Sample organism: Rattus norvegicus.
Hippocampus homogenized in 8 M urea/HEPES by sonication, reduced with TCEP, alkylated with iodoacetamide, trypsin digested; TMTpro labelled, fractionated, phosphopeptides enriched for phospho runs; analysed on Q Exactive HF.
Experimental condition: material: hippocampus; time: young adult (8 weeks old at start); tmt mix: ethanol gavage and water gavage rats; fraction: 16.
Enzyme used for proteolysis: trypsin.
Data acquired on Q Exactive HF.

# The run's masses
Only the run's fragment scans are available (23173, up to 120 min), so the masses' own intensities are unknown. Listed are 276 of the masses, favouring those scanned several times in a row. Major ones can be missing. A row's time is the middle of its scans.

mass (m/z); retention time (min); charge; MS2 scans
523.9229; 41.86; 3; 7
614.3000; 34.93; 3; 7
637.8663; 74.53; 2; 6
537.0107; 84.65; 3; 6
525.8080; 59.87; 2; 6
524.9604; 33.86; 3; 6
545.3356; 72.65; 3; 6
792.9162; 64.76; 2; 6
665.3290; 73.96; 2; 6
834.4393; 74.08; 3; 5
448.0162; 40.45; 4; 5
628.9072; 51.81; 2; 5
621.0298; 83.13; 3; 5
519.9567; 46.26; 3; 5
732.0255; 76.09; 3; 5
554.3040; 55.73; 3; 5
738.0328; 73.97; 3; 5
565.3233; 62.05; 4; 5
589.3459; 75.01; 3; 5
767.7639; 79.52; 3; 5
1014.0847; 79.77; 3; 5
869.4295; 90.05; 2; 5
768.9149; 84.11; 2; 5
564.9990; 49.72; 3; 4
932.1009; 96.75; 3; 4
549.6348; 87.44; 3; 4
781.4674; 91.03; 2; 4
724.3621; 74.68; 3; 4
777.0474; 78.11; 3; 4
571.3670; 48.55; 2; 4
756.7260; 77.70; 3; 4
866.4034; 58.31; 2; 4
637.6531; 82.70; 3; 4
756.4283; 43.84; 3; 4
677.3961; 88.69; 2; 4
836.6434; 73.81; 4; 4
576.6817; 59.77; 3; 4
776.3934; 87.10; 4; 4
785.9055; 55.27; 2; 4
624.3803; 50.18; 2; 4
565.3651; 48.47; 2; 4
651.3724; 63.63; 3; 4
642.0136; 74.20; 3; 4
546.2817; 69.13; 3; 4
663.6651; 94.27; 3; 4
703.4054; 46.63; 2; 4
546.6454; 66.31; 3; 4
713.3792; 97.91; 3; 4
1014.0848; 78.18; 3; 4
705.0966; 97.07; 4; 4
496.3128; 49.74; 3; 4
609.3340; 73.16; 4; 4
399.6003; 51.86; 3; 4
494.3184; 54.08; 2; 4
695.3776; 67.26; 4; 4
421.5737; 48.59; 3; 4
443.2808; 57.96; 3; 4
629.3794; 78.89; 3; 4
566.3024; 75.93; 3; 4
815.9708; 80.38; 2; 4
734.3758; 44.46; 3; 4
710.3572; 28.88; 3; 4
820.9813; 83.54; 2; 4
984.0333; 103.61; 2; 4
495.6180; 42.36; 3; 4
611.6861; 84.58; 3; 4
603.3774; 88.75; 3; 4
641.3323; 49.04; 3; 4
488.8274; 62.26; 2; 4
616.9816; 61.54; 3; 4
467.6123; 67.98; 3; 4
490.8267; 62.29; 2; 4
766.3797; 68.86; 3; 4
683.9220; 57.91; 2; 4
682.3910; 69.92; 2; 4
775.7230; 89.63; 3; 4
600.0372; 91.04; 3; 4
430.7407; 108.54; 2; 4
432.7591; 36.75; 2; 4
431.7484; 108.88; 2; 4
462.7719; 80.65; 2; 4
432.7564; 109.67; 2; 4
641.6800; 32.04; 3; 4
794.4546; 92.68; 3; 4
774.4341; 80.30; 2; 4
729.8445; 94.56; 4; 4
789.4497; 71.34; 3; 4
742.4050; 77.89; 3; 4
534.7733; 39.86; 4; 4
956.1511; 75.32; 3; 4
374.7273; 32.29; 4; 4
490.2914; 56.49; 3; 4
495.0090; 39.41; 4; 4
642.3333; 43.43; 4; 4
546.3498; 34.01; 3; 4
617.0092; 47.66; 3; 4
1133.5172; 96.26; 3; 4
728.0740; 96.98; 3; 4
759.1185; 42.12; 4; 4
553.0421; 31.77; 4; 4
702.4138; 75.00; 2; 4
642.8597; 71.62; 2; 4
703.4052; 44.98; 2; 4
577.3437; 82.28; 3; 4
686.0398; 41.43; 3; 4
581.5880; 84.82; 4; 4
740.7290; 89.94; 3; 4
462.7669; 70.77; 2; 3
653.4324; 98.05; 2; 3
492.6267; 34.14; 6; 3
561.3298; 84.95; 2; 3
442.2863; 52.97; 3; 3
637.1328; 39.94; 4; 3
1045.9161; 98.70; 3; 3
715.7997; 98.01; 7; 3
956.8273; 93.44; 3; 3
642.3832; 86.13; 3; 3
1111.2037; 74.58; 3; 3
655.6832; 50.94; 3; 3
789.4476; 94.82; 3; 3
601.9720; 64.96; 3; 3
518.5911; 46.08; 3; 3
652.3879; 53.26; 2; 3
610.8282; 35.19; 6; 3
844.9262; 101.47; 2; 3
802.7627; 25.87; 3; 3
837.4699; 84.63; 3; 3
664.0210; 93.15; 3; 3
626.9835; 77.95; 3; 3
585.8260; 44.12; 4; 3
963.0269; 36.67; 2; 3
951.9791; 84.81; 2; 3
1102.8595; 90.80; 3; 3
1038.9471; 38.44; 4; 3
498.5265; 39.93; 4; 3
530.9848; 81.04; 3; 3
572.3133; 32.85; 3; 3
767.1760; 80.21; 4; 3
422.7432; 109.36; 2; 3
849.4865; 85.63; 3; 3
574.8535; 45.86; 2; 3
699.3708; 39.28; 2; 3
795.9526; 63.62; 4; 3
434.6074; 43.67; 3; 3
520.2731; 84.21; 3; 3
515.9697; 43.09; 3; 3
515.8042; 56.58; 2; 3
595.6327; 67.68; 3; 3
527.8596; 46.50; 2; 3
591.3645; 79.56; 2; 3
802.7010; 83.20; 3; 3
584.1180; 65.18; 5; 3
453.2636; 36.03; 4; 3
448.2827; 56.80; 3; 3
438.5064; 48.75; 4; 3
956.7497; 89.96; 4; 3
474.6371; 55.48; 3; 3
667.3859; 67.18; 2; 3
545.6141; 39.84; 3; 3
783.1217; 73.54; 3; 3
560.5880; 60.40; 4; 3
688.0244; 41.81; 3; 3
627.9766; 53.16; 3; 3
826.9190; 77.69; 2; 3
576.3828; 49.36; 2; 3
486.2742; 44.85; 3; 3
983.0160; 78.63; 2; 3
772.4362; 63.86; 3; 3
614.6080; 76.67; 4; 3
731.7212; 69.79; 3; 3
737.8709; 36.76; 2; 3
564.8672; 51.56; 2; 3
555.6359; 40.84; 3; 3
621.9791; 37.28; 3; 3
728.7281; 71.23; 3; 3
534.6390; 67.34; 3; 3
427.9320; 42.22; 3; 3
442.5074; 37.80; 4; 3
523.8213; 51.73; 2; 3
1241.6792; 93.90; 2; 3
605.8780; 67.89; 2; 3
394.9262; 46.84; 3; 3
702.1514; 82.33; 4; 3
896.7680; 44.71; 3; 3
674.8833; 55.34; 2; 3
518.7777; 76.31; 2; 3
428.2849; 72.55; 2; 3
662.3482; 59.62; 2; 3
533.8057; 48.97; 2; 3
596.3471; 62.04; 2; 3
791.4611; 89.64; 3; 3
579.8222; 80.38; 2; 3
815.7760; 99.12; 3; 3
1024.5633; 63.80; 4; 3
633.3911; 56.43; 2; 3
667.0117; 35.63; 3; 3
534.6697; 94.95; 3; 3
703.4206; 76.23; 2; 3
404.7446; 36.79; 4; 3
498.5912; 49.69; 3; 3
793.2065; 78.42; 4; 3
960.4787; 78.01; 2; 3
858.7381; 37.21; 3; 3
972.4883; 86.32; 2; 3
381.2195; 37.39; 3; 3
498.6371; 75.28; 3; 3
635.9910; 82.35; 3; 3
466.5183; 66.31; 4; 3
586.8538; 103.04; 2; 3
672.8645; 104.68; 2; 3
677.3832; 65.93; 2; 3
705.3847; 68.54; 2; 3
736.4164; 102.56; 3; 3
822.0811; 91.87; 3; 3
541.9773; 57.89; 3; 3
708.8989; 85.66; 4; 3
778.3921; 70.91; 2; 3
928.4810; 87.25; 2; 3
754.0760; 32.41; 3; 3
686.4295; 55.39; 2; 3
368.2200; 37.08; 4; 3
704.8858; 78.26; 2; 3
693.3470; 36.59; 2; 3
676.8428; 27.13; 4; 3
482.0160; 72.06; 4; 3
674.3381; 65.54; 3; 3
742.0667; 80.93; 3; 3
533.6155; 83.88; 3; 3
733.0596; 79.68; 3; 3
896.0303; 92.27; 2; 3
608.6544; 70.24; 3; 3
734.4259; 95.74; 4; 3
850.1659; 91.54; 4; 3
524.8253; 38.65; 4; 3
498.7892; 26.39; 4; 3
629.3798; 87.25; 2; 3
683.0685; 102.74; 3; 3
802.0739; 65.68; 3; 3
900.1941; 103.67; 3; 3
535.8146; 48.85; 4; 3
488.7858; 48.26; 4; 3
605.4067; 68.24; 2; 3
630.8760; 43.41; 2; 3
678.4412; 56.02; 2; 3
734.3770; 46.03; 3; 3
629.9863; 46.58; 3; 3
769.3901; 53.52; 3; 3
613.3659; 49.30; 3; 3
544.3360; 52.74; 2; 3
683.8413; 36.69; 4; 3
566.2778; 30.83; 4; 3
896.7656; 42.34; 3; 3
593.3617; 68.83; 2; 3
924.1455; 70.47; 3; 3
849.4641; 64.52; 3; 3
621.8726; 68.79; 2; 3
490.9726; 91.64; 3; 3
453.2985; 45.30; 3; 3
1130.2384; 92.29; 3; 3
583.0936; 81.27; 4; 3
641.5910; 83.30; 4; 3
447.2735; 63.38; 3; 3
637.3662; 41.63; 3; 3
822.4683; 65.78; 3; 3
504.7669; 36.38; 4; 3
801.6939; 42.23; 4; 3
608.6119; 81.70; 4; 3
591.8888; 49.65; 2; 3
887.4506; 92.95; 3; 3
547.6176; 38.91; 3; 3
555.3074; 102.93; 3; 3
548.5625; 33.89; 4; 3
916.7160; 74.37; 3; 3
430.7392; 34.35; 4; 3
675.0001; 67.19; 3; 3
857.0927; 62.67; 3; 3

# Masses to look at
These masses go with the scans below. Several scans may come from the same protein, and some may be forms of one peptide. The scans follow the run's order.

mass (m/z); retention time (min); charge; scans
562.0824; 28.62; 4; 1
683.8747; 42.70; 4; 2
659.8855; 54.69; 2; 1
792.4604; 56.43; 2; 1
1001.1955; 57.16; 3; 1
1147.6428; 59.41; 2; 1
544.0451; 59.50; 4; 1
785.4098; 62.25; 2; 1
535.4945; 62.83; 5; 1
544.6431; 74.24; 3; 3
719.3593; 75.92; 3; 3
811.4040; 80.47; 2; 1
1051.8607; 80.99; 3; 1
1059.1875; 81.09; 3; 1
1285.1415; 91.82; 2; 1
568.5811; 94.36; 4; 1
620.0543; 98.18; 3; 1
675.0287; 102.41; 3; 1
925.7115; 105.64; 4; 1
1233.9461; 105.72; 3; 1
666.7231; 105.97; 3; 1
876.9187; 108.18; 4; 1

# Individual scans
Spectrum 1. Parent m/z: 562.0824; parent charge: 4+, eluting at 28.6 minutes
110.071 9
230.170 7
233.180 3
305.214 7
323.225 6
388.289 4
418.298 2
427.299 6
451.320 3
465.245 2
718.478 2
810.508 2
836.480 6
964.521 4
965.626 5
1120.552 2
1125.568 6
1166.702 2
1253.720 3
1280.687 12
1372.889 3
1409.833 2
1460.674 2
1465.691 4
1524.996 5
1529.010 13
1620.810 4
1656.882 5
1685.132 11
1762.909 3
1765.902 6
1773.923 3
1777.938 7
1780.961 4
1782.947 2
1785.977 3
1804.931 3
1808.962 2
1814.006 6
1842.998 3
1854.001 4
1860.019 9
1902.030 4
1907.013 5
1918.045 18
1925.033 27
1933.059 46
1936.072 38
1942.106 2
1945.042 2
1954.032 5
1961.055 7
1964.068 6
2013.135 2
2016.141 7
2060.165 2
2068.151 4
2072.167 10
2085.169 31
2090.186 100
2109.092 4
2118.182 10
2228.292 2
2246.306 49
Candidate sequences:
1. (+304.21)-LK(+304.21)DSNSRPSSNK(+304.21), 90%
Protein: Neurabin-1 (Ppp1r9a, O35867)
Assignments:
1280.687: y9
305.214: tag ion
836.480: y5
965.626: b3
451.320: y1
1166.702: b5
1409.833: b7
418.298: b1

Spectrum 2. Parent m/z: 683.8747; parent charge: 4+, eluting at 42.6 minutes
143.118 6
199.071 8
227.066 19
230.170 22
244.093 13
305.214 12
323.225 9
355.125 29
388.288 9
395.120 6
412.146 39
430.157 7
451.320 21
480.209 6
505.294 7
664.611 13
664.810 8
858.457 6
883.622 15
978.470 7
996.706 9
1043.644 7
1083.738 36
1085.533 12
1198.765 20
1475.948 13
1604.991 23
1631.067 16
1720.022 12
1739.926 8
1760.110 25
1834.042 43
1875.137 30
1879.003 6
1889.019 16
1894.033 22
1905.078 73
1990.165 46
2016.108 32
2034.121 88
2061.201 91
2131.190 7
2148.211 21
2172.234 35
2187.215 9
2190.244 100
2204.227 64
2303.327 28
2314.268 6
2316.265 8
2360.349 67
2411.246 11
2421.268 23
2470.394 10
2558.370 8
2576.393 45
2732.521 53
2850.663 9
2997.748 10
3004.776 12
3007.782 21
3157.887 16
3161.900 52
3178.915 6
Candidate sequences:
1. EDQGLEADDEK(+304.21)DSLK(+304.21)K(+304.21), 99%
Protein: RAB GTPase activating protein 1-like (Rabgap1l, A0A8I6AXS5)
Assignments:
2190.244: y11
2061.201: y10
2360.349: y13
1990.165: y9
412.146: b4-H2O
1083.738: y4
2172.234: y11-H2O
1875.137: y8
355.125: b3-H2O
2303.327: y12
1760.110: y7
451.320: y1
1198.765: y5
227.066: b2-H2O
1631.067: y6
883.622: y2
244.093: internal DQ
305.214: tag ion
2470.394: y14-H2O
996.706: y3
430.157: b4

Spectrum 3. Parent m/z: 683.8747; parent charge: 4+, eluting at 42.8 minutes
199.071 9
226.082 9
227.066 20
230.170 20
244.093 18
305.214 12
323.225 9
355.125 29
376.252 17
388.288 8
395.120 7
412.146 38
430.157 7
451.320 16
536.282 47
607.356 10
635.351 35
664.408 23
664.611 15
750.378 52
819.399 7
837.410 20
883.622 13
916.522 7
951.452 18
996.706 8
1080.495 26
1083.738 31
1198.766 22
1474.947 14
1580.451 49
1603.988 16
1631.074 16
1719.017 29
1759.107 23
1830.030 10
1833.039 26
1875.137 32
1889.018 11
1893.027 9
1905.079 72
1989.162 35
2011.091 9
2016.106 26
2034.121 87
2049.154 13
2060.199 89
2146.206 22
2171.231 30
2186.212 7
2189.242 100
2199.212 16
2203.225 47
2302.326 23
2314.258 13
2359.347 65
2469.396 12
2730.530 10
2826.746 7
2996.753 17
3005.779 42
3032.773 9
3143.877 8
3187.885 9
Same precursor as scan 2 and at about the same time. Recurring here: scan 2's b4, y1, y2, y3, y4, y5, y6 and y8.
Candidate sequences:
1. EDQGLEADDEK(+304.21)DSLK(+304.21)K(+304.21), 90%
Protein: RAB GTPase activating protein 1-like (Rabgap1l, A0A8I6AXS5)
Assignments:
412.146: b4-H2O
1875.137: y8
1083.738: y4
355.125: b3-H2O
1198.766: y5
227.066: b2-H2O
451.320: y1
1631.074: y6
883.622: y2
305.214: tag ion
996.706: y3
430.157: b4

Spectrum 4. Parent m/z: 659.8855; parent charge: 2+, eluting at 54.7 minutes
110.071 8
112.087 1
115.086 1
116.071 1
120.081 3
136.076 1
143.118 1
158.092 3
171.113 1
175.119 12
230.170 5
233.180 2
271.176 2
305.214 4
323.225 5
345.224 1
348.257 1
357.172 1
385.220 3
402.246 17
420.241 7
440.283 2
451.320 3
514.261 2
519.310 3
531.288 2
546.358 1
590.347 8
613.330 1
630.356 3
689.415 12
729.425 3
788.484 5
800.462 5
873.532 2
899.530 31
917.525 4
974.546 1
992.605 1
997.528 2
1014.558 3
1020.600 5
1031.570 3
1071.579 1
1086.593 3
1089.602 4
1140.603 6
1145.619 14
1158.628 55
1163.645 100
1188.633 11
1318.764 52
Candidate sequences:
1. (+304.21)-DVAVVEGGLR, 99%
Protein: SKI2 subunit of superkiller complex (Skic2, A0ABK0KVJ4)
Assignments:
1318.764: precursor
899.530: y9
402.246: y4
689.415: b4
175.119: y1
590.347: b3
420.241: b1
800.462: y8
788.484: b5
305.214: tag ion
917.525: b6
519.310: b2
385.220: y4-NH3
630.356: y6
158.092: y1-NH3
729.425: y7
1031.570: b8
531.288: y5
514.261: y5-NH3
271.176: y2-NH3
112.087: imm. R-NH3
974.546: b7
613.330: y6-NH3
345.224: y3

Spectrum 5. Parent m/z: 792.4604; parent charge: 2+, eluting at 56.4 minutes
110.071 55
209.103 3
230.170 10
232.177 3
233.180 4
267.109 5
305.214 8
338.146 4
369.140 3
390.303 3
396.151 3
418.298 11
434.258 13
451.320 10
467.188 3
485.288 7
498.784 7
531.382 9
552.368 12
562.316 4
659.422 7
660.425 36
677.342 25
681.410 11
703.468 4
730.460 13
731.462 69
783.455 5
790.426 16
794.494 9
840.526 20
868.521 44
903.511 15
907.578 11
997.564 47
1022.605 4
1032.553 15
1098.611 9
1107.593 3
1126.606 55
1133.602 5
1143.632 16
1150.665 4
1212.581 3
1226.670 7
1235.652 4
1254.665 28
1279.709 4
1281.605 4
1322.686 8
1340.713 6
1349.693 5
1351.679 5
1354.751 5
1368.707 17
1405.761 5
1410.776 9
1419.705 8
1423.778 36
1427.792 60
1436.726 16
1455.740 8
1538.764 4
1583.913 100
Candidate sequences:
1. (+304.21)-EQDLLETK(+304.21), 99%
Protein: Leucine zipper putative tumor suppressor 1 (Lzts1, Q8CFC9)
Assignments:
1583.913: precursor
677.342: b3
790.426: b4
1032.553: b6
903.511: b5
434.258: b1
552.368: y2
681.410: y3
907.578: y5
451.320: y1
794.494: y4
305.214: tag ion
1133.602: b7
783.455: precursor-H2O^2
1022.605: y6
1150.665: y7
562.316: b2

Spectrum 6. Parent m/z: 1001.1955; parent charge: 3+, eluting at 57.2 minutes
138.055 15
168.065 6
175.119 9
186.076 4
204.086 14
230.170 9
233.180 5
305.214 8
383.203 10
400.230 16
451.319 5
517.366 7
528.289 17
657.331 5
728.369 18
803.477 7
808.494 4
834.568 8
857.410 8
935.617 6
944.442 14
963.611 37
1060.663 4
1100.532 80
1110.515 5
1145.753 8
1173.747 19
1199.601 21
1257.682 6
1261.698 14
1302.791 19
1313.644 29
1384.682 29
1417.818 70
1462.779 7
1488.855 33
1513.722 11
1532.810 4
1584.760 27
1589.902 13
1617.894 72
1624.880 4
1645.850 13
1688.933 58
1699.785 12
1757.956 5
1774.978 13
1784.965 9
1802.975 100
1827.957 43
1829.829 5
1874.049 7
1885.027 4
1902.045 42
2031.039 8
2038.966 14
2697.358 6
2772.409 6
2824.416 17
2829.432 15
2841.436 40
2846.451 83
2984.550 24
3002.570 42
Candidate sequences:
1. (+304.21)-PK(+304.21)EPLEDAEANVVGSEAEQPQR, 99%
Protein: Neurabin-1 (Ppp1r9a, O35867)
Assignments:
1802.975: b11
1100.532: y10
1617.894: b9
1417.818: b7
1688.933: b10
1902.045: b12
963.611: b3
1488.855: b8
1384.682: y13
1313.644: y12
1584.760: y15
1199.601: y11
1302.791: b6
1173.747: b5
728.369: y6
528.289: y4
400.230: y3
2038.966: y19
944.442: y8
1589.902: a9
1774.978: a11
1699.785: y16
1513.722: y14
383.203: y3-NH3
1784.965: b11-H2O
175.119: y1
305.214: tag ion
834.568: b2
857.410: y7
1145.753: a5
1874.049: a12
935.617: a3
657.331: y5
1060.663: b4
1885.027: b12-NH3

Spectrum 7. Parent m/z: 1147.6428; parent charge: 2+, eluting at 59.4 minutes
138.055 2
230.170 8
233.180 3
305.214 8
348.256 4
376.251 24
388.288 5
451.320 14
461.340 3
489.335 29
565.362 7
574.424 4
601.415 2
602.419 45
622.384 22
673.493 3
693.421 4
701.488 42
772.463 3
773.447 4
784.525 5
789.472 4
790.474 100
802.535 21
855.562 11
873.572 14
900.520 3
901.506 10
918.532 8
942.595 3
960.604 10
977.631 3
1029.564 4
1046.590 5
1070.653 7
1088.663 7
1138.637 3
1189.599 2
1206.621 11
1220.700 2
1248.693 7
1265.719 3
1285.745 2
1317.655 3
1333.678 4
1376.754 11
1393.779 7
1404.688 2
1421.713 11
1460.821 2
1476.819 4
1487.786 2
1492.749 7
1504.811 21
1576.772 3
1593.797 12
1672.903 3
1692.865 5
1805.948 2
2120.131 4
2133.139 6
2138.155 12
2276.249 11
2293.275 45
Candidate sequences:
1. (+304.21)-ALLVTASQC(+57.02)QQPAGNK(+304.21), 99%
Protein: Adenylyl cyclase-associated protein 1 (Cap1, Q08163)
Assignments:
790.474: y5
602.419: b3
701.488: b4
489.335: b2
376.251: b1
622.384: y3
802.535: b5
1504.811: b11
873.572: b6
451.320: y1
1593.797: y12
1421.713: y10
1206.621: y8
855.562: b6-H2O
1376.754: b10
901.506: y6-NH3
960.604: b7
918.532: y6
305.214: tag ion
1088.663: b8
565.362: y2
1070.653: b8-H2O
1492.749: y11
1248.693: b9
1692.865: y13
784.525: b5-H2O
1046.590: y7
574.424: a3
348.256: a1
773.447: y5-NH3
693.421: y4
1029.564: y7-NH3
1476.819: a11
673.493: a4
1138.637: precursor-H2O^2
461.340: a2
1576.772: y12-NH3
1317.655: y9-NH3
942.595: b7-H2O
1672.903: b13
1805.948: y14
1189.599: y8-NH3
1404.688: y10-NH3
1220.700: a9
1487.786: b11-NH3

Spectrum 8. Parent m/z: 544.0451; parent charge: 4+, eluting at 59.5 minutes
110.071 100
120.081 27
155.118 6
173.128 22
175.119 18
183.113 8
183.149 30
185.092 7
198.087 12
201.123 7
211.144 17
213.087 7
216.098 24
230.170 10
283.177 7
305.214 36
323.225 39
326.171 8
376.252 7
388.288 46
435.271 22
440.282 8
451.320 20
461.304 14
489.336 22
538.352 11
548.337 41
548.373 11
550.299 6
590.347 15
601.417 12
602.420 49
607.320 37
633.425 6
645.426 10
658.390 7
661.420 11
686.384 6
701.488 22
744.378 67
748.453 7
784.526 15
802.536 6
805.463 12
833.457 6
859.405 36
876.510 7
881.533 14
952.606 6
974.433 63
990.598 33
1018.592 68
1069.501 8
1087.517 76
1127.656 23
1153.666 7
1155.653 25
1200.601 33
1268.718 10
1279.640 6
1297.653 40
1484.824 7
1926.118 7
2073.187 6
Candidate sequences:
1. AGSLK(+304.21)DPLLDDHGDFIR, 99%
Protein: Unconventional myosin-VI (Myo6, A0A8I6ACM8)
Assignments:
110.071: imm. H
1087.517: y9
744.378: y6
974.433: y8
548.337: internal K(+304.21)D
1297.653: y11
607.320: y5
305.214: tag ion
859.405: y7
1200.601: y10
183.149: internal PL-CO
120.081: imm. F
216.098: b3
435.271: y3
173.128: internal SL-CO
175.119: y1
211.144: internal PL
198.087: b3-H2O
661.420: internal LK(+304.21)D
1069.501: y9-H2O
326.171: internal DPL
183.113: internal SL-H2O
748.453: internal SLK(+304.21)D
213.087: internal DP
201.123: internal SL
876.510: b6
185.092: internal DP-CO
1279.640: y11-H2O
550.299: y4
633.425: internal SLK(+304.21)

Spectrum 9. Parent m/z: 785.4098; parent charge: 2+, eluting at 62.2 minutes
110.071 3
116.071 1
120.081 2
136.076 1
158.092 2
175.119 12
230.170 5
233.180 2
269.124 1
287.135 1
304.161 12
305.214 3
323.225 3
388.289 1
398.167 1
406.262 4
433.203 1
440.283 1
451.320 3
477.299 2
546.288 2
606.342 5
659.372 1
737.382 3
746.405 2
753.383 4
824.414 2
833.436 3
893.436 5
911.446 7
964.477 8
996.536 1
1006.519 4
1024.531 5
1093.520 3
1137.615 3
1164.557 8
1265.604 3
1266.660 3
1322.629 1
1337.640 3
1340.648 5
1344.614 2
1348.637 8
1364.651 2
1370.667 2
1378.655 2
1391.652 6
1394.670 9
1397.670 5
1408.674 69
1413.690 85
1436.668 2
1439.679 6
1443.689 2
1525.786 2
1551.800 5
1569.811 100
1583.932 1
Candidate sequences:
1. (+304.21)-TAEMSSILEER, 99%
Protein: ATP synthase F(1) complex subunit alpha, mitochondrial (Atp5f1a, P15999)
Assignments:
1569.811: precursor
175.119: y1
304.161: y2
964.477: y8
1164.557: y10
911.446: b6
893.436: b6-H2O
606.342: b3
1024.531: b7
1006.519: b7-H2O
406.262: b1
305.214: tag ion
737.382: b4
1093.520: y9
1137.615: b8
1266.660: b9
833.436: y7
824.414: b5
746.405: y6
158.092: y1-NH3
546.288: y4
477.299: b2
287.135: y2-NH3
659.372: y5
996.536: a7
433.203: y3

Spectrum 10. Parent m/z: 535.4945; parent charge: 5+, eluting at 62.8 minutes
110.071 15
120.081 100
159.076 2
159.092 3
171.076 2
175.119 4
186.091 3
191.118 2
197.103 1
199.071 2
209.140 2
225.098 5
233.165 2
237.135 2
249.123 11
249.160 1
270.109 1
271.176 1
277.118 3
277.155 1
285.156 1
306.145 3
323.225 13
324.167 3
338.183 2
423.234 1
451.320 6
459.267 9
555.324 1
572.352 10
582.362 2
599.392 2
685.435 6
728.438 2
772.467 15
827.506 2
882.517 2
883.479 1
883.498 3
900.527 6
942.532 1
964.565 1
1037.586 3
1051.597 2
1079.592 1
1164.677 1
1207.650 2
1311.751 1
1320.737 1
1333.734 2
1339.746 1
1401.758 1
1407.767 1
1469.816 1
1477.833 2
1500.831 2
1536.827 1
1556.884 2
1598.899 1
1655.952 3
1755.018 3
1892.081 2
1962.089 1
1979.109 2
Candidate sequences:
1. (+304.21)-FESAFLSHVVSQHQSLLGNIR, 90%
Protein: ATP synthase F(1) complex subunit alpha, mitochondrial (Atp5f1a, P15999)
Assignments:
120.081: imm. F
772.467: y7
110.071: imm. H
572.352: y5
459.267: y4
900.527: y8
685.435: y6
225.098: internal SH
175.119: y1
1037.586: y9
883.498: y8-NH3
324.167: internal SHV
306.145: internal SAF
1333.734: y12-H2O
159.076: internal SA
209.140: internal HV-CO
338.183: internal LSH
237.135: internal HV
882.517: y8-H2O
555.324: y5-NH3
285.156: internal LGN
197.103: internal SH-CO
271.176: y2-NH3
423.234: internal SHVV

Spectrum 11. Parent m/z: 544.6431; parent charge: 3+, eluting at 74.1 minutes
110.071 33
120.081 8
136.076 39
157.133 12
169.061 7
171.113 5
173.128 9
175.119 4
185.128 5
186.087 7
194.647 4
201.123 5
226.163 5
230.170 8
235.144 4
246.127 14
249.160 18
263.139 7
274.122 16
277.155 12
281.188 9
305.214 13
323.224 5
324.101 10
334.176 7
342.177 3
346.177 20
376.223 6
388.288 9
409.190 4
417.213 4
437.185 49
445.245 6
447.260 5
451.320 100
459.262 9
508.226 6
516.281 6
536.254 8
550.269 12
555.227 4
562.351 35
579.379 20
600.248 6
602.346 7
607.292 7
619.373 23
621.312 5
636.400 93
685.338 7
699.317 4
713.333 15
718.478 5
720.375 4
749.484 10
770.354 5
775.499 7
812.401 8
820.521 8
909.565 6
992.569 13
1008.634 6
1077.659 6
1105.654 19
Candidate sequences:
1. LYC(+57.02)IYVAIGQK(+304.21), 99%
Protein: ATP synthase F(1) complex subunit alpha, mitochondrial (Atp5f1a, P15999)
Assignments:
451.320: y1
636.400: y3
437.185: b3
136.076: imm. Y
562.351: y2-NH3
619.373: y3-NH3
579.379: y2
249.160: a2
274.122: internal C(+57.02)I
713.333: b5
246.127: internal C(+57.02)I-CO
305.214: tag ion
277.155: b2
157.133: internal AI-CO
550.269: b4
749.484: y4
324.101: internal YC(+57.02)
812.401: b6
820.521: y5
536.254: internal C(+57.02)IYV
186.087: internal GQ
334.176: internal YVA
685.338: a5
263.139: internal YV
600.248: internal YC(+57.02)IY
376.223: internal IYV
171.113: internal VA
447.260: internal IYVA
185.128: internal AI
226.163: y1^2
235.144: internal YV-CO
409.190: a3

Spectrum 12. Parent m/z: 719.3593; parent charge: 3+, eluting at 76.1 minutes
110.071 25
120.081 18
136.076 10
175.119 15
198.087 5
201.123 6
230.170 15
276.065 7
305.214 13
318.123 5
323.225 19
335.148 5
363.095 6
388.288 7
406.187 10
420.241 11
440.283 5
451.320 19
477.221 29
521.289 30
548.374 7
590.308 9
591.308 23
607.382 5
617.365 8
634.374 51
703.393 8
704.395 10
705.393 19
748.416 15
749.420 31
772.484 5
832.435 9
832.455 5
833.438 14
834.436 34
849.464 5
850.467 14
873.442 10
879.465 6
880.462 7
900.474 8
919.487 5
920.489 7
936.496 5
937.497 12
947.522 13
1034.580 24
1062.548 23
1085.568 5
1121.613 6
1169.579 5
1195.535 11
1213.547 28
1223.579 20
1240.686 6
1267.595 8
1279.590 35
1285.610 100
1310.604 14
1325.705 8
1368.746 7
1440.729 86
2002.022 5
Candidate sequences:
1. (+304.21)-DTINTSC(+57.02)DIELLAAC(+57.02)R, 99%
Protein: Unconventional myosin-VI (Myo6, A0A8I6ACM8)
Assignments:
634.374: b3
521.289: b2
477.221: y4
748.416: b4
175.119: y1
305.214: tag ion
420.241: b1
406.187: y3
832.435: y7
590.308: y5
703.393: y6
363.095: internal SC(+57.02)D
335.148: y2
318.123: y2-NH3
936.496: b6
849.464: b5

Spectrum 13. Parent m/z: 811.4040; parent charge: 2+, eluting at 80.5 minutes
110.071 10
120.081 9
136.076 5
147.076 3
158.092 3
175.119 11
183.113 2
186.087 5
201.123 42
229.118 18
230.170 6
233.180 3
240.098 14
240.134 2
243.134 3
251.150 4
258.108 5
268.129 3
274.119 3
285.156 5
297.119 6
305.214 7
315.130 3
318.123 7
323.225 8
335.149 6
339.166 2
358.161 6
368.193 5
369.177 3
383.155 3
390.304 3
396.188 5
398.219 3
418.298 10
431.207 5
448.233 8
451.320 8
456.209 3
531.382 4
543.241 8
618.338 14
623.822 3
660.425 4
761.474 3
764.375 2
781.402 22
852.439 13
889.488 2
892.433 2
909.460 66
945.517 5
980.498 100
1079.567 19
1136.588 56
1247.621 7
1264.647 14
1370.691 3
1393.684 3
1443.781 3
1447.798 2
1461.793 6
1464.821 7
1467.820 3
Candidate sequences:
1. DLEQGVAGAYGLLC(+57.02)R, 99%
Protein: RCG54768, isoform CRA_b (rCG_54768, A6IJ79)
Assignments:
980.498: y9
909.460: y8
1136.588: y11
201.123: a2
781.402: y6
1079.567: y10
229.118: b2
1264.647: y12
240.098: internal EQ-H2O
618.338: y5
852.439: y7
175.119: y1
543.241: b5
448.233: y3
318.123: y2-NH3
1247.621: y12-NH3
297.119: internal EQG-H2O
335.149: y2
358.161: b3
186.087: internal QG
136.076: imm. Y
285.156: internal QGV
258.108: internal EQ
431.207: y3-NH3
274.119: internal LC(+57.02)
315.130: internal EQG
1393.684: y13
158.092: y1-NH3
243.134: internal LE
892.433: y8-NH3
764.375: y6-NH3

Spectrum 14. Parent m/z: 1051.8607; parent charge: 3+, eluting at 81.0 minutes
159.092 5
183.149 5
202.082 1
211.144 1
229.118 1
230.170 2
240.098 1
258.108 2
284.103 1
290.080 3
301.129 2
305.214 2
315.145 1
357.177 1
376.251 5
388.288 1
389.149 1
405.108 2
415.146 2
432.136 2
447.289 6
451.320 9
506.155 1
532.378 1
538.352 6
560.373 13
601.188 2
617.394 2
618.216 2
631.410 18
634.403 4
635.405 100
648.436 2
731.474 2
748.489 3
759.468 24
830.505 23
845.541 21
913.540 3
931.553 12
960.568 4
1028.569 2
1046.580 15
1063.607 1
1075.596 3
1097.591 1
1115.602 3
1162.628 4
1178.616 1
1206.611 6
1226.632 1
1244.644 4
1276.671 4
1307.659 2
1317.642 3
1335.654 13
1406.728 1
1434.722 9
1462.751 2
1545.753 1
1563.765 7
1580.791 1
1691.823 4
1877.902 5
Candidate sequences:
1. (+304.21)-AALAQATDC(+57.02)EVEQWNSDDPIPSK(+304.21), 99%
Protein: RCG54768, isoform CRA_b (rCG_54768, A6IJ79)
Assignments:
635.405: y3
759.468: b5
830.505: b6
845.541: y5
631.410: b4
1046.580: b8
1335.654: b10
560.373: b3
931.553: b7
1434.722: b11
451.320: y1
1563.765: b12
447.289: b2
538.352: y2
1206.611: b9
159.092: imm. W
1877.902: b14
376.251: b1
183.149: internal PI-CO
960.568: y6
1276.671: y9
1691.823: b13
1162.628: y8
748.489: y4
290.080: internal C(+57.02)E
1317.642: b10-H2O
913.540: b7-H2O
1075.596: y7
1028.569: b8-H2O
617.394: y3-H2O
405.108: internal DC(+57.02)E
1307.659: a10
305.214: tag ion
258.108: internal EQ
415.146: internal SDDP
301.129: internal WN
432.136: internal NSDD
731.474: a5
1462.751: y10
229.118: internal EV
389.149: internal C(+57.02)EV
211.144: internal PI
240.098: internal EQ-H2O
1178.616: a9
506.155: internal TDC(+57.02)E
357.177: internal VEQ
1406.728: a11
202.082: internal NS
1545.753: b12-H2O
315.145: internal QW
532.378: a3

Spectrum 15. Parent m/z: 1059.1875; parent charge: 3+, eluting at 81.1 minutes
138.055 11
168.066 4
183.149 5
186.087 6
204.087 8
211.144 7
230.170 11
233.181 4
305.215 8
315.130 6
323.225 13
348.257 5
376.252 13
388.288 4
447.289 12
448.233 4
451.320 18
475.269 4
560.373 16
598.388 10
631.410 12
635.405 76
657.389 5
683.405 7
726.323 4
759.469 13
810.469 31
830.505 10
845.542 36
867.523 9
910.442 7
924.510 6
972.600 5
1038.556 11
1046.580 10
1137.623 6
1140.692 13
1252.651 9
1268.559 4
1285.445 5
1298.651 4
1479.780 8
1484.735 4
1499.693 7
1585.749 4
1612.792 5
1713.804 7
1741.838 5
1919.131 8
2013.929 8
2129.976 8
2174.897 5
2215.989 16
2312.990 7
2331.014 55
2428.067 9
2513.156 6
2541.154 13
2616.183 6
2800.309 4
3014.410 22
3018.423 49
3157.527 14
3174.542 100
Against scan 14, the neutral mass is about 21.98 Da heavier. Shared peaks include scan 14's b3, b4, b5, b6, b8, y1, y3 and y5. Shifted by that mass: that scan's b12 to 1585.749, b13 to 1713.804.
Candidate sequences:
1. (+304.21)-AALAQATDC(+57.02)EVEQWNSDDPIPSK(+304.21) with a sodium ion in place of a proton (+21.982 Da) (unlocalised), 90%
Protein: RCG54768, isoform CRA_b (rCG_54768, A6IJ79)
Assignments:
635.405: y3
2331.014: b18
845.542: y5
451.320: y1
2215.989: b17
560.373: b3
759.469: b5
2541.154: b20
376.252: b1
447.289: b2
631.410: b4
830.505: b6
1046.580: b8
2428.067: b19
2129.976: y15
305.215: tag ion
2013.929: b15
1713.804: b13
2312.990: b18-H2O
211.144: internal PI
2513.156: a20
2616.183: y20
348.257: a1
1741.838: y12
183.149: internal PI-CO
1585.749: b12
2800.309: y22

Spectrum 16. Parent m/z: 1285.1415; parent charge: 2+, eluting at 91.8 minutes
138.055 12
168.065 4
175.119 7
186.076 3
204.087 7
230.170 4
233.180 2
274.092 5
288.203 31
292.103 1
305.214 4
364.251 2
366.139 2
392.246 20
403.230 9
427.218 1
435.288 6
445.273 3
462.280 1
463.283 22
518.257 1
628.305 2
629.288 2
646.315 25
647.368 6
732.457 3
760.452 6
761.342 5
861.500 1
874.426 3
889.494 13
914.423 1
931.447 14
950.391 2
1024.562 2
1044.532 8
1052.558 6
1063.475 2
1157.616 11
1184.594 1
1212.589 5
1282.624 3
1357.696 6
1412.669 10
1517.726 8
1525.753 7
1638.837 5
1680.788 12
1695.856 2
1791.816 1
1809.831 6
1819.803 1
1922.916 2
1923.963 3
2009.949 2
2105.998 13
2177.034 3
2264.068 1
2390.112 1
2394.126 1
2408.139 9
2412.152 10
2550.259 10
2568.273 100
Candidate sequences:
1. (+304.21)-SAPSLEYC(+57.02)AELLGLDQDDLR, 99%
Protein: Unconventional myosin-VI (Myo6, A0A8I6ACM8)
Assignments:
288.203: y2
646.315: y5
463.283: b2
392.246: b1
931.447: y8
889.494: b6
1680.788: y14
1157.616: y10
1412.669: b10
403.230: y3
1044.532: y9
1517.726: y13
1525.753: b11
175.119: y1
760.452: b5
435.288: a2
1052.558: b7
647.368: b4
1357.696: y12
1809.831: y15
761.342: y6
1212.589: b8
1638.837: b12
305.214: tag ion
445.273: b2-H2O
732.457: a5
874.426: y7
1923.963: b15
364.251: a1
2009.949: y17
1922.916: y16
629.288: y5-NH3
1695.856: b13
628.305: y5-H2O
1024.562: a7
1184.594: a8
861.500: a6
2264.068: b18-H2O
518.257: y4
1791.816: y15-H2O
427.218: internal PSLE
914.423: y8-NH3

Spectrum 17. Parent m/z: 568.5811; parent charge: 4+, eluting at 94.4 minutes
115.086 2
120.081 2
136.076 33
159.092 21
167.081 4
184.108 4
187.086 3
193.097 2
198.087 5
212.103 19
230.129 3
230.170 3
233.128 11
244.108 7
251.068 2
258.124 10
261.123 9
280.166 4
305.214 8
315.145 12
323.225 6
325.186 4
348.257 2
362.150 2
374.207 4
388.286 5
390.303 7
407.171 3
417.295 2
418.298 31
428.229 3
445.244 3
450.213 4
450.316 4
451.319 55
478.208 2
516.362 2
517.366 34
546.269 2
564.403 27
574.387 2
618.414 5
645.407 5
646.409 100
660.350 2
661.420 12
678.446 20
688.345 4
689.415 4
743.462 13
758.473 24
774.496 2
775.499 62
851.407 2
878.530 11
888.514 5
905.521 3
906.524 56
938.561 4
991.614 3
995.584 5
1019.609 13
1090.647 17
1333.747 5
Candidate sequences:
1. (+304.21)-IVEPYIAWGYPNLK(+304.21), 99%
Protein: Large ribosomal subunit protein uL30 (Rpl7, P05426)
Assignments:
646.409: b3
775.499: y4
906.524: b5
451.319: y1
517.366: b2
136.076: imm. Y
418.298: b1
564.403: y2
758.473: y4-NH3
159.092: imm. W
678.446: y3
212.103: internal PN
1090.647: b7
743.462: b4
1019.609: b6
661.420: y3-NH3
315.145: internal AWG
878.530: a5
233.128: internal PY-CO
258.124: internal AW
261.123: internal PY
305.214: tag ion
390.303: a1
244.108: internal WG
618.414: a3
888.514: b5-H2O
995.584: y6
1333.747: b9
374.207: internal PYI
184.108: internal PN-CO
938.561: y5
325.186: internal PNL
688.345: internal PYIAWG
230.129: internal AW-CO
428.229: internal IAWG
445.244: internal PYIA
407.171: internal WGY
991.614: a6
478.208: internal AWGY

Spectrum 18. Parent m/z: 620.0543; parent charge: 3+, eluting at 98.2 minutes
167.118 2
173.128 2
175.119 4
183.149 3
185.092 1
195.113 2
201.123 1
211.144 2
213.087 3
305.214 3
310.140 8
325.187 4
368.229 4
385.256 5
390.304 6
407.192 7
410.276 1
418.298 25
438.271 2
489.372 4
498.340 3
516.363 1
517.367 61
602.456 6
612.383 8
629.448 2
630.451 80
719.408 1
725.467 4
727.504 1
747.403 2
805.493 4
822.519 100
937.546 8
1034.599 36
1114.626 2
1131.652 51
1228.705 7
Candidate sequences:
1. (+304.21)-LVLPPPDPLNLPLR, 99%
Protein: SKI2 subunit of superkiller complex (Skic2, A0ABK0KVJ4)
Assignments:
822.519: y7
630.451: b3
517.367: b2
1131.652: y10
1034.599: y9
418.298: b1
310.140: internal PPD
937.546: y8
612.383: y5
1228.705: y11
407.192: internal PPPD
390.304: a1
602.456: a3
385.256: y3
368.229: y3-NH3
489.372: a2
725.467: y6
325.187: internal PLN
175.119: y1
805.493: y7-NH3
183.149: internal LP-CO
213.087: internal PD
498.340: y4
305.214: tag ion
211.144: internal LP
195.113: internal PP
167.118: internal PP-CO
1114.626: y10-NH3
438.271: internal PLNL
185.092: internal PD-CO
727.504: b4

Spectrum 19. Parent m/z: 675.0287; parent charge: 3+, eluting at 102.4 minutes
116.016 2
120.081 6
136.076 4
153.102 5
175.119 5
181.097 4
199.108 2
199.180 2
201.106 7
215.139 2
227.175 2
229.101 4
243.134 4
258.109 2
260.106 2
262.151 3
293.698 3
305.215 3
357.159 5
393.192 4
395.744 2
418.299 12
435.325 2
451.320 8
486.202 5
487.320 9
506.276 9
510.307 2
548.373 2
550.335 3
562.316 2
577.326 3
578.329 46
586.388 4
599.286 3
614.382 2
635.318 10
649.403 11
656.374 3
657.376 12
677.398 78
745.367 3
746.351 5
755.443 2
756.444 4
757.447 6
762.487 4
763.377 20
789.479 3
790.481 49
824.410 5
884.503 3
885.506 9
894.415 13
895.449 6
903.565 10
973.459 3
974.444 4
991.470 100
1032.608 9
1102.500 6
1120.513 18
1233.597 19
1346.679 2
Candidate sequences:
1. (+304.21)-LC(+57.02)VILEPMQELMSR, 99%
Protein: Ldb1 protein (Ldb1, B2RYF3)
Assignments:
991.470: y8
677.398: b3
790.481: b4
578.329: b2
763.377: y6
1233.597: y10
1120.513: y9
894.415: y7
418.299: b1
649.403: a3
903.565: b5
635.318: y5
1032.608: b6
506.276: y4
201.106: internal PM-CO
1102.500: y9-H2O
357.159: internal PMQ
486.202: internal EPMQ
746.351: y6-NH3
175.119: y1
243.134: internal LE
393.192: y3
974.444: y8-NH3
762.487: a4
229.101: internal PM
262.151: y2
599.286: internal PMQEL
745.367: y6-H2O
305.215: tag ion
550.335: a2
973.459: y8-H2O
215.139: internal LE-CO
258.109: internal QE
1346.679: y11
260.106: internal C(+57.02)V
199.180: internal IL-CO
227.175: internal IL

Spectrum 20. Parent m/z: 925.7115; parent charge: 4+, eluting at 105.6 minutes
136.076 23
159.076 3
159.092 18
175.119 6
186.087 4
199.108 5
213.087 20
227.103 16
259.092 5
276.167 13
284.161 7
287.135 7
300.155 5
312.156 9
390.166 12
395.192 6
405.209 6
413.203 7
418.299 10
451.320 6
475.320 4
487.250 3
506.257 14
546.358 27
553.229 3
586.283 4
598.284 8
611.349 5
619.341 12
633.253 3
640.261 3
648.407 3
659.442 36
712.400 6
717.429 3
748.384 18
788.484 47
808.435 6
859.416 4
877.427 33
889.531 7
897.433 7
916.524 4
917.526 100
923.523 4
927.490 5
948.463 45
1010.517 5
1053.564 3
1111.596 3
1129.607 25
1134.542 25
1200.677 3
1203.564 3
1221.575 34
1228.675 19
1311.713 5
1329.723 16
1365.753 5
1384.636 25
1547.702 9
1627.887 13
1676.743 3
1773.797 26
Candidate sequences:
1. (+304.21)-LGALEEPDVTGQLADLPEYYSWAEELTETR, 99%
Protein: SKI2 subunit of superkiller complex (Skic2, A0ABK0KVJ4)
Assignments:
917.526: b6
788.484: b5
948.463: y8
659.442: b4
1221.575: y10
877.427: y7
546.358: b3
1773.797: y14
1384.636: y11
1134.542: y9
1129.607: b8
136.076: imm. Y
213.087: internal PD
1228.675: b9
159.092: imm. W
748.384: y6
1329.723: b10
227.103: internal EP
506.257: y4
276.167: y2
1627.887: b13
619.341: y5
390.166: internal PEY
418.299: b1
312.156: internal PDV
1547.702: y12
598.284: internal PDVTGQ
889.531: a6
413.203: internal PDVT
287.135: internal TGQ
405.209: y3
175.119: y1
300.155: internal LAD
259.092: internal EE
1311.713: b10-H2O
199.108: internal EP-CO
475.320: b2
859.416: y7-H2O
186.087: internal GQ
1676.743: y13
553.229: internal PEYY
159.076: internal TG
1111.596: b8-H2O
640.261: internal PEYYS
1200.677: a9
1203.564: y10-H2O

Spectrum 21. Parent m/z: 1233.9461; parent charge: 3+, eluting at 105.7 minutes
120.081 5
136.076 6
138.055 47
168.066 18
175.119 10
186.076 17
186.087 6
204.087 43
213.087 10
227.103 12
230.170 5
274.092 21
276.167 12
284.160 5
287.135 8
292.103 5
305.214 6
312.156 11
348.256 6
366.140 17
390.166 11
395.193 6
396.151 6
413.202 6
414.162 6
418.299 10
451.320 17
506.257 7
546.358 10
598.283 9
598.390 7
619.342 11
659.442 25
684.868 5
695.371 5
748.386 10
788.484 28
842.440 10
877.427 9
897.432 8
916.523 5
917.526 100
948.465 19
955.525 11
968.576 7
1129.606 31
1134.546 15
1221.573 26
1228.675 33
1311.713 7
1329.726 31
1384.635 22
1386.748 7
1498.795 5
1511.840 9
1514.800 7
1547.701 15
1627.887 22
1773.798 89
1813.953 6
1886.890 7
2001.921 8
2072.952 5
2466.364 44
The same neutral mass as scan 20, at another charge and at about the same time. Shared peaks include scan 20's y6, y7, y8, y9, y10, y11, y12 and y14.
Candidate sequences:
1. (+304.21)-LGALEEPDVTGQLADLPEYYSWAEELTETR, 99%
Protein: SKI2 subunit of superkiller complex (Skic2, A0ABK0KVJ4)
Assignments:
917.526: b6
1773.798: y14
1228.675: b9
1129.606: b8
1329.726: b10
788.484: b5
1221.573: y10
659.442: b4
1627.887: b13
1384.635: y11
948.465: y8
1134.546: y9
1547.701: y12
276.167: y2
227.103: internal EP
390.166: internal PEY
312.156: internal PDV
619.342: y5
748.386: y6
418.299: b1
175.119: y1
213.087: internal PD
546.358: b3
877.427: y7
598.283: internal PDVTGQ
287.135: internal TGQ
2001.921: y16
1514.800: b12
506.257: y4
1386.748: b11
1311.713: b10-H2O
1886.890: y15
1813.953: b15
305.214: tag ion
136.076: imm. Y
186.087: internal GQ
413.202: internal PDVT
2072.952: y17

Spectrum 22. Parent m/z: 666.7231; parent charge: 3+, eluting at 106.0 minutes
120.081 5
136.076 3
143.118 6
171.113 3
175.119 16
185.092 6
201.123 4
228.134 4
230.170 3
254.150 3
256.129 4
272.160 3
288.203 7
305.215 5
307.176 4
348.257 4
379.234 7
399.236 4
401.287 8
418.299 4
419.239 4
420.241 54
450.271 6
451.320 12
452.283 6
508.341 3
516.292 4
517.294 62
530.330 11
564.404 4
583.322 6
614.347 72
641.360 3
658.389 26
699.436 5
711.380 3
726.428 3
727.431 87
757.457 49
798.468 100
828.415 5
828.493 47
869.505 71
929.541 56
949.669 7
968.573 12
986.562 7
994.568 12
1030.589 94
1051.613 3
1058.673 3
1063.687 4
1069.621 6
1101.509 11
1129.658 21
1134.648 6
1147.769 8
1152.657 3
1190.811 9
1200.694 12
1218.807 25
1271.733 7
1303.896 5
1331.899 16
Candidate sequences:
1. (+304.21)-DPPLAAVTTAVQELLR, 99%
Protein: SKI2 subunit of superkiller complex (Skic2, A0ABK0KVJ4)
Assignments:
798.468: b5
1030.589: y9
727.431: b4
614.347: b3
869.505: b6
517.294: b2
929.541: y8
420.241: b1
757.457: y6
828.493: y7
658.389: y5
1129.658: y10
175.119: y1
968.573: b7
1200.694: y11
530.330: y4
401.287: y3
1271.733: y12
379.234: y6^2
288.203: y2
452.283: internal PLAAV
143.118: internal AV-CO
450.271: internal PPLAA
1069.621: b8
305.215: tag ion
699.436: a4
201.123: internal VT
228.134: internal VQ
171.113: internal AV
1051.613: b8-H2O
254.150: internal AVT-H2O
272.160: internal AVT
641.360: y5-NH3
1152.657: b9-H2O

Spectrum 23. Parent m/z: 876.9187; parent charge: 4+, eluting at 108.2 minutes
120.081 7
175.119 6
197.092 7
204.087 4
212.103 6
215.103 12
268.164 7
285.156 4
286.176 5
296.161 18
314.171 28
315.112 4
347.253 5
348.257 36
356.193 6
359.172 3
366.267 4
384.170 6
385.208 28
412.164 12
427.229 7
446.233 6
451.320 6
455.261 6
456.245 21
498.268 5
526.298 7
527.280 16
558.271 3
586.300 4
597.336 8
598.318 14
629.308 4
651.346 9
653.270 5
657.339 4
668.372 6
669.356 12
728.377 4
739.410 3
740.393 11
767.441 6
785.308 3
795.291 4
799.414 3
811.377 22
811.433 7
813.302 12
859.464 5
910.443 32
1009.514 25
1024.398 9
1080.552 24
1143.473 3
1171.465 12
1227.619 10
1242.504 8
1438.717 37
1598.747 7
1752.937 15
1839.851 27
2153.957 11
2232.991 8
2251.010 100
Candidate sequences:
1. (+42.01)-ATVAAAAAAAVAAMAPPGC(+57.02)PGSC(+57.02)PNFAVVC(+57.02)SFLER, 99%
Protein: Remodeling and spacing factor 1 (Rsf1, D3ZGQ8)
Assignments:
2251.010: y20
1438.717: y12
910.443: y7
385.208: b4
314.171: b3
1839.851: y16
1009.514: y8
1080.552: y9
811.377: y6
456.245: b5
296.161: b3-H2O
527.280: b6
598.318: b7
215.103: b2
412.164: internal PPGC(+57.02)
669.356: b8
2153.957: y19
740.393: b9
1227.619: y10
651.346: y5
2232.991: y20-H2O
811.433: b10
120.081: imm. F
197.092: b2-H2O
1598.747: y13
175.119: y1
212.103: internal PN
286.176: a3
285.156: internal AAAA
315.112: internal PGC(+57.02)
359.172: internal PNF

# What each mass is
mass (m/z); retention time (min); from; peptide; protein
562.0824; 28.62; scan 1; (+304.21)-LK(+304.21)DSNSRPSSNK(+304.21); Ppp1r9a
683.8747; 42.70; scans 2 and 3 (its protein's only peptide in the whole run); EDQGLEADDEK(+304.21)DSLK(+304.21)K(+304.21); Rabgap1l (rests on one peptide)
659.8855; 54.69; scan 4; (+304.21)-DVAVVEGGLR; Skic2
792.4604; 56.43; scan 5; (+304.21)-EQDLLETK(+304.21); Lzts1
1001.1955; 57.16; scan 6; (+304.21)-PK(+304.21)EPLEDAEANVVGSEAEQPQR; Ppp1r9a
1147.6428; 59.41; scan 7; (+304.21)-ALLVTASQC(+57.02)QQPAGNK(+304.21); Cap1
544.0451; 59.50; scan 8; AGSLK(+304.21)DPLLDDHGDFIR; Myo6
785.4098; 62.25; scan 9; (+304.21)-TAEMSSILEER; Atp5f1a
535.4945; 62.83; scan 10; (+304.21)-FESAFLSHVVSQHQSLLGNIR; Atp5f1a
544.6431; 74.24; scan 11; LYC(+57.02)IYVAIGQK(+304.21); Atp5f1a
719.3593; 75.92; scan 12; (+304.21)-DTINTSC(+57.02)DIELLAAC(+57.02)R; Myo6
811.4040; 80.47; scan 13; DLEQGVAGAYGLLC(+57.02)R; RCG54768, isoform CRA_b (A6IJ79)
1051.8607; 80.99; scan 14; (+304.21)-AALAQATDC(+57.02)EVEQWNSDDPIPSK(+304.21); RCG54768, isoform CRA_b (A6IJ79)
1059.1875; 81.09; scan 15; (+304.21)-AALAQATDC(+57.02)EVEQWNSDDPIPSK(+304.21) and a sodium ion in place of a proton (+21.982 Da), position not fixed by the fragments; RCG54768, isoform CRA_b (A6IJ79)
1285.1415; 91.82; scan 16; (+304.21)-SAPSLEYC(+57.02)AELLGLDQDDLR; Myo6
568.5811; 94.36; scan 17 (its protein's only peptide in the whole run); (+304.21)-IVEPYIAWGYPNLK(+304.21); Rpl7 (rests on one peptide)
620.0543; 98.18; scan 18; (+304.21)-LVLPPPDPLNLPLR; Skic2
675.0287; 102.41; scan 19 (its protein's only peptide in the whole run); (+304.21)-LC(+57.02)VILEPMQELMSR; Ldb1 (rests on one peptide)
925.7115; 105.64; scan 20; (+304.21)-LGALEEPDVTGQLADLPEYYSWAEELTETR; Skic2
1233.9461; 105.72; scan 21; (+304.21)-LGALEEPDVTGQLADLPEYYSWAEELTETR; Skic2
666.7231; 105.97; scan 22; (+304.21)-DPPLAAVTTAVQELLR; Skic2
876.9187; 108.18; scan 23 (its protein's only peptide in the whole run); (+42.01)-ATVAAAAAAAVAAMAPPGC(+57.02)PGSC(+57.02)PNFAVVC(+57.02)SFLER; Rsf1 (rests on one peptide)

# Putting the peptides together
- Scans 1 and 6: 2 peptides of Neurabin-1 (Ppp1r9a, O35867). These scans cover residues 252-263 and 340-361 of its 1095 residues.
- Scans 4, 18, 20, 21 and 22: 4 peptides of SKI2 subunit of superkiller complex (Skic2, A0ABK0KVJ4). These scans cover residues 7-20, 790-819, 953-968 and 990-999 of its 1244 residues.
- Scans 8, 12 and 16: 3 peptides of Unconventional myosin-VI (Myo6, A0A8I6ACM8). These scans cover residues 303-319, 368-387 and 1096-1111 of its 1294 residues.
- Scans 9, 10 and 11: 3 peptides of ATP synthase F(1) complex subunit alpha, mitochondrial (Atp5f1a, P15999). These scans cover residues 48-58, 242-252 and 507-527 of its 553 residues.
- Scans 13, 14 and 15: 2 peptides of RCG54768, isoform CRA_b (rCG_54768, A6IJ79). These scans cover residues 28-65 of its 213 residues.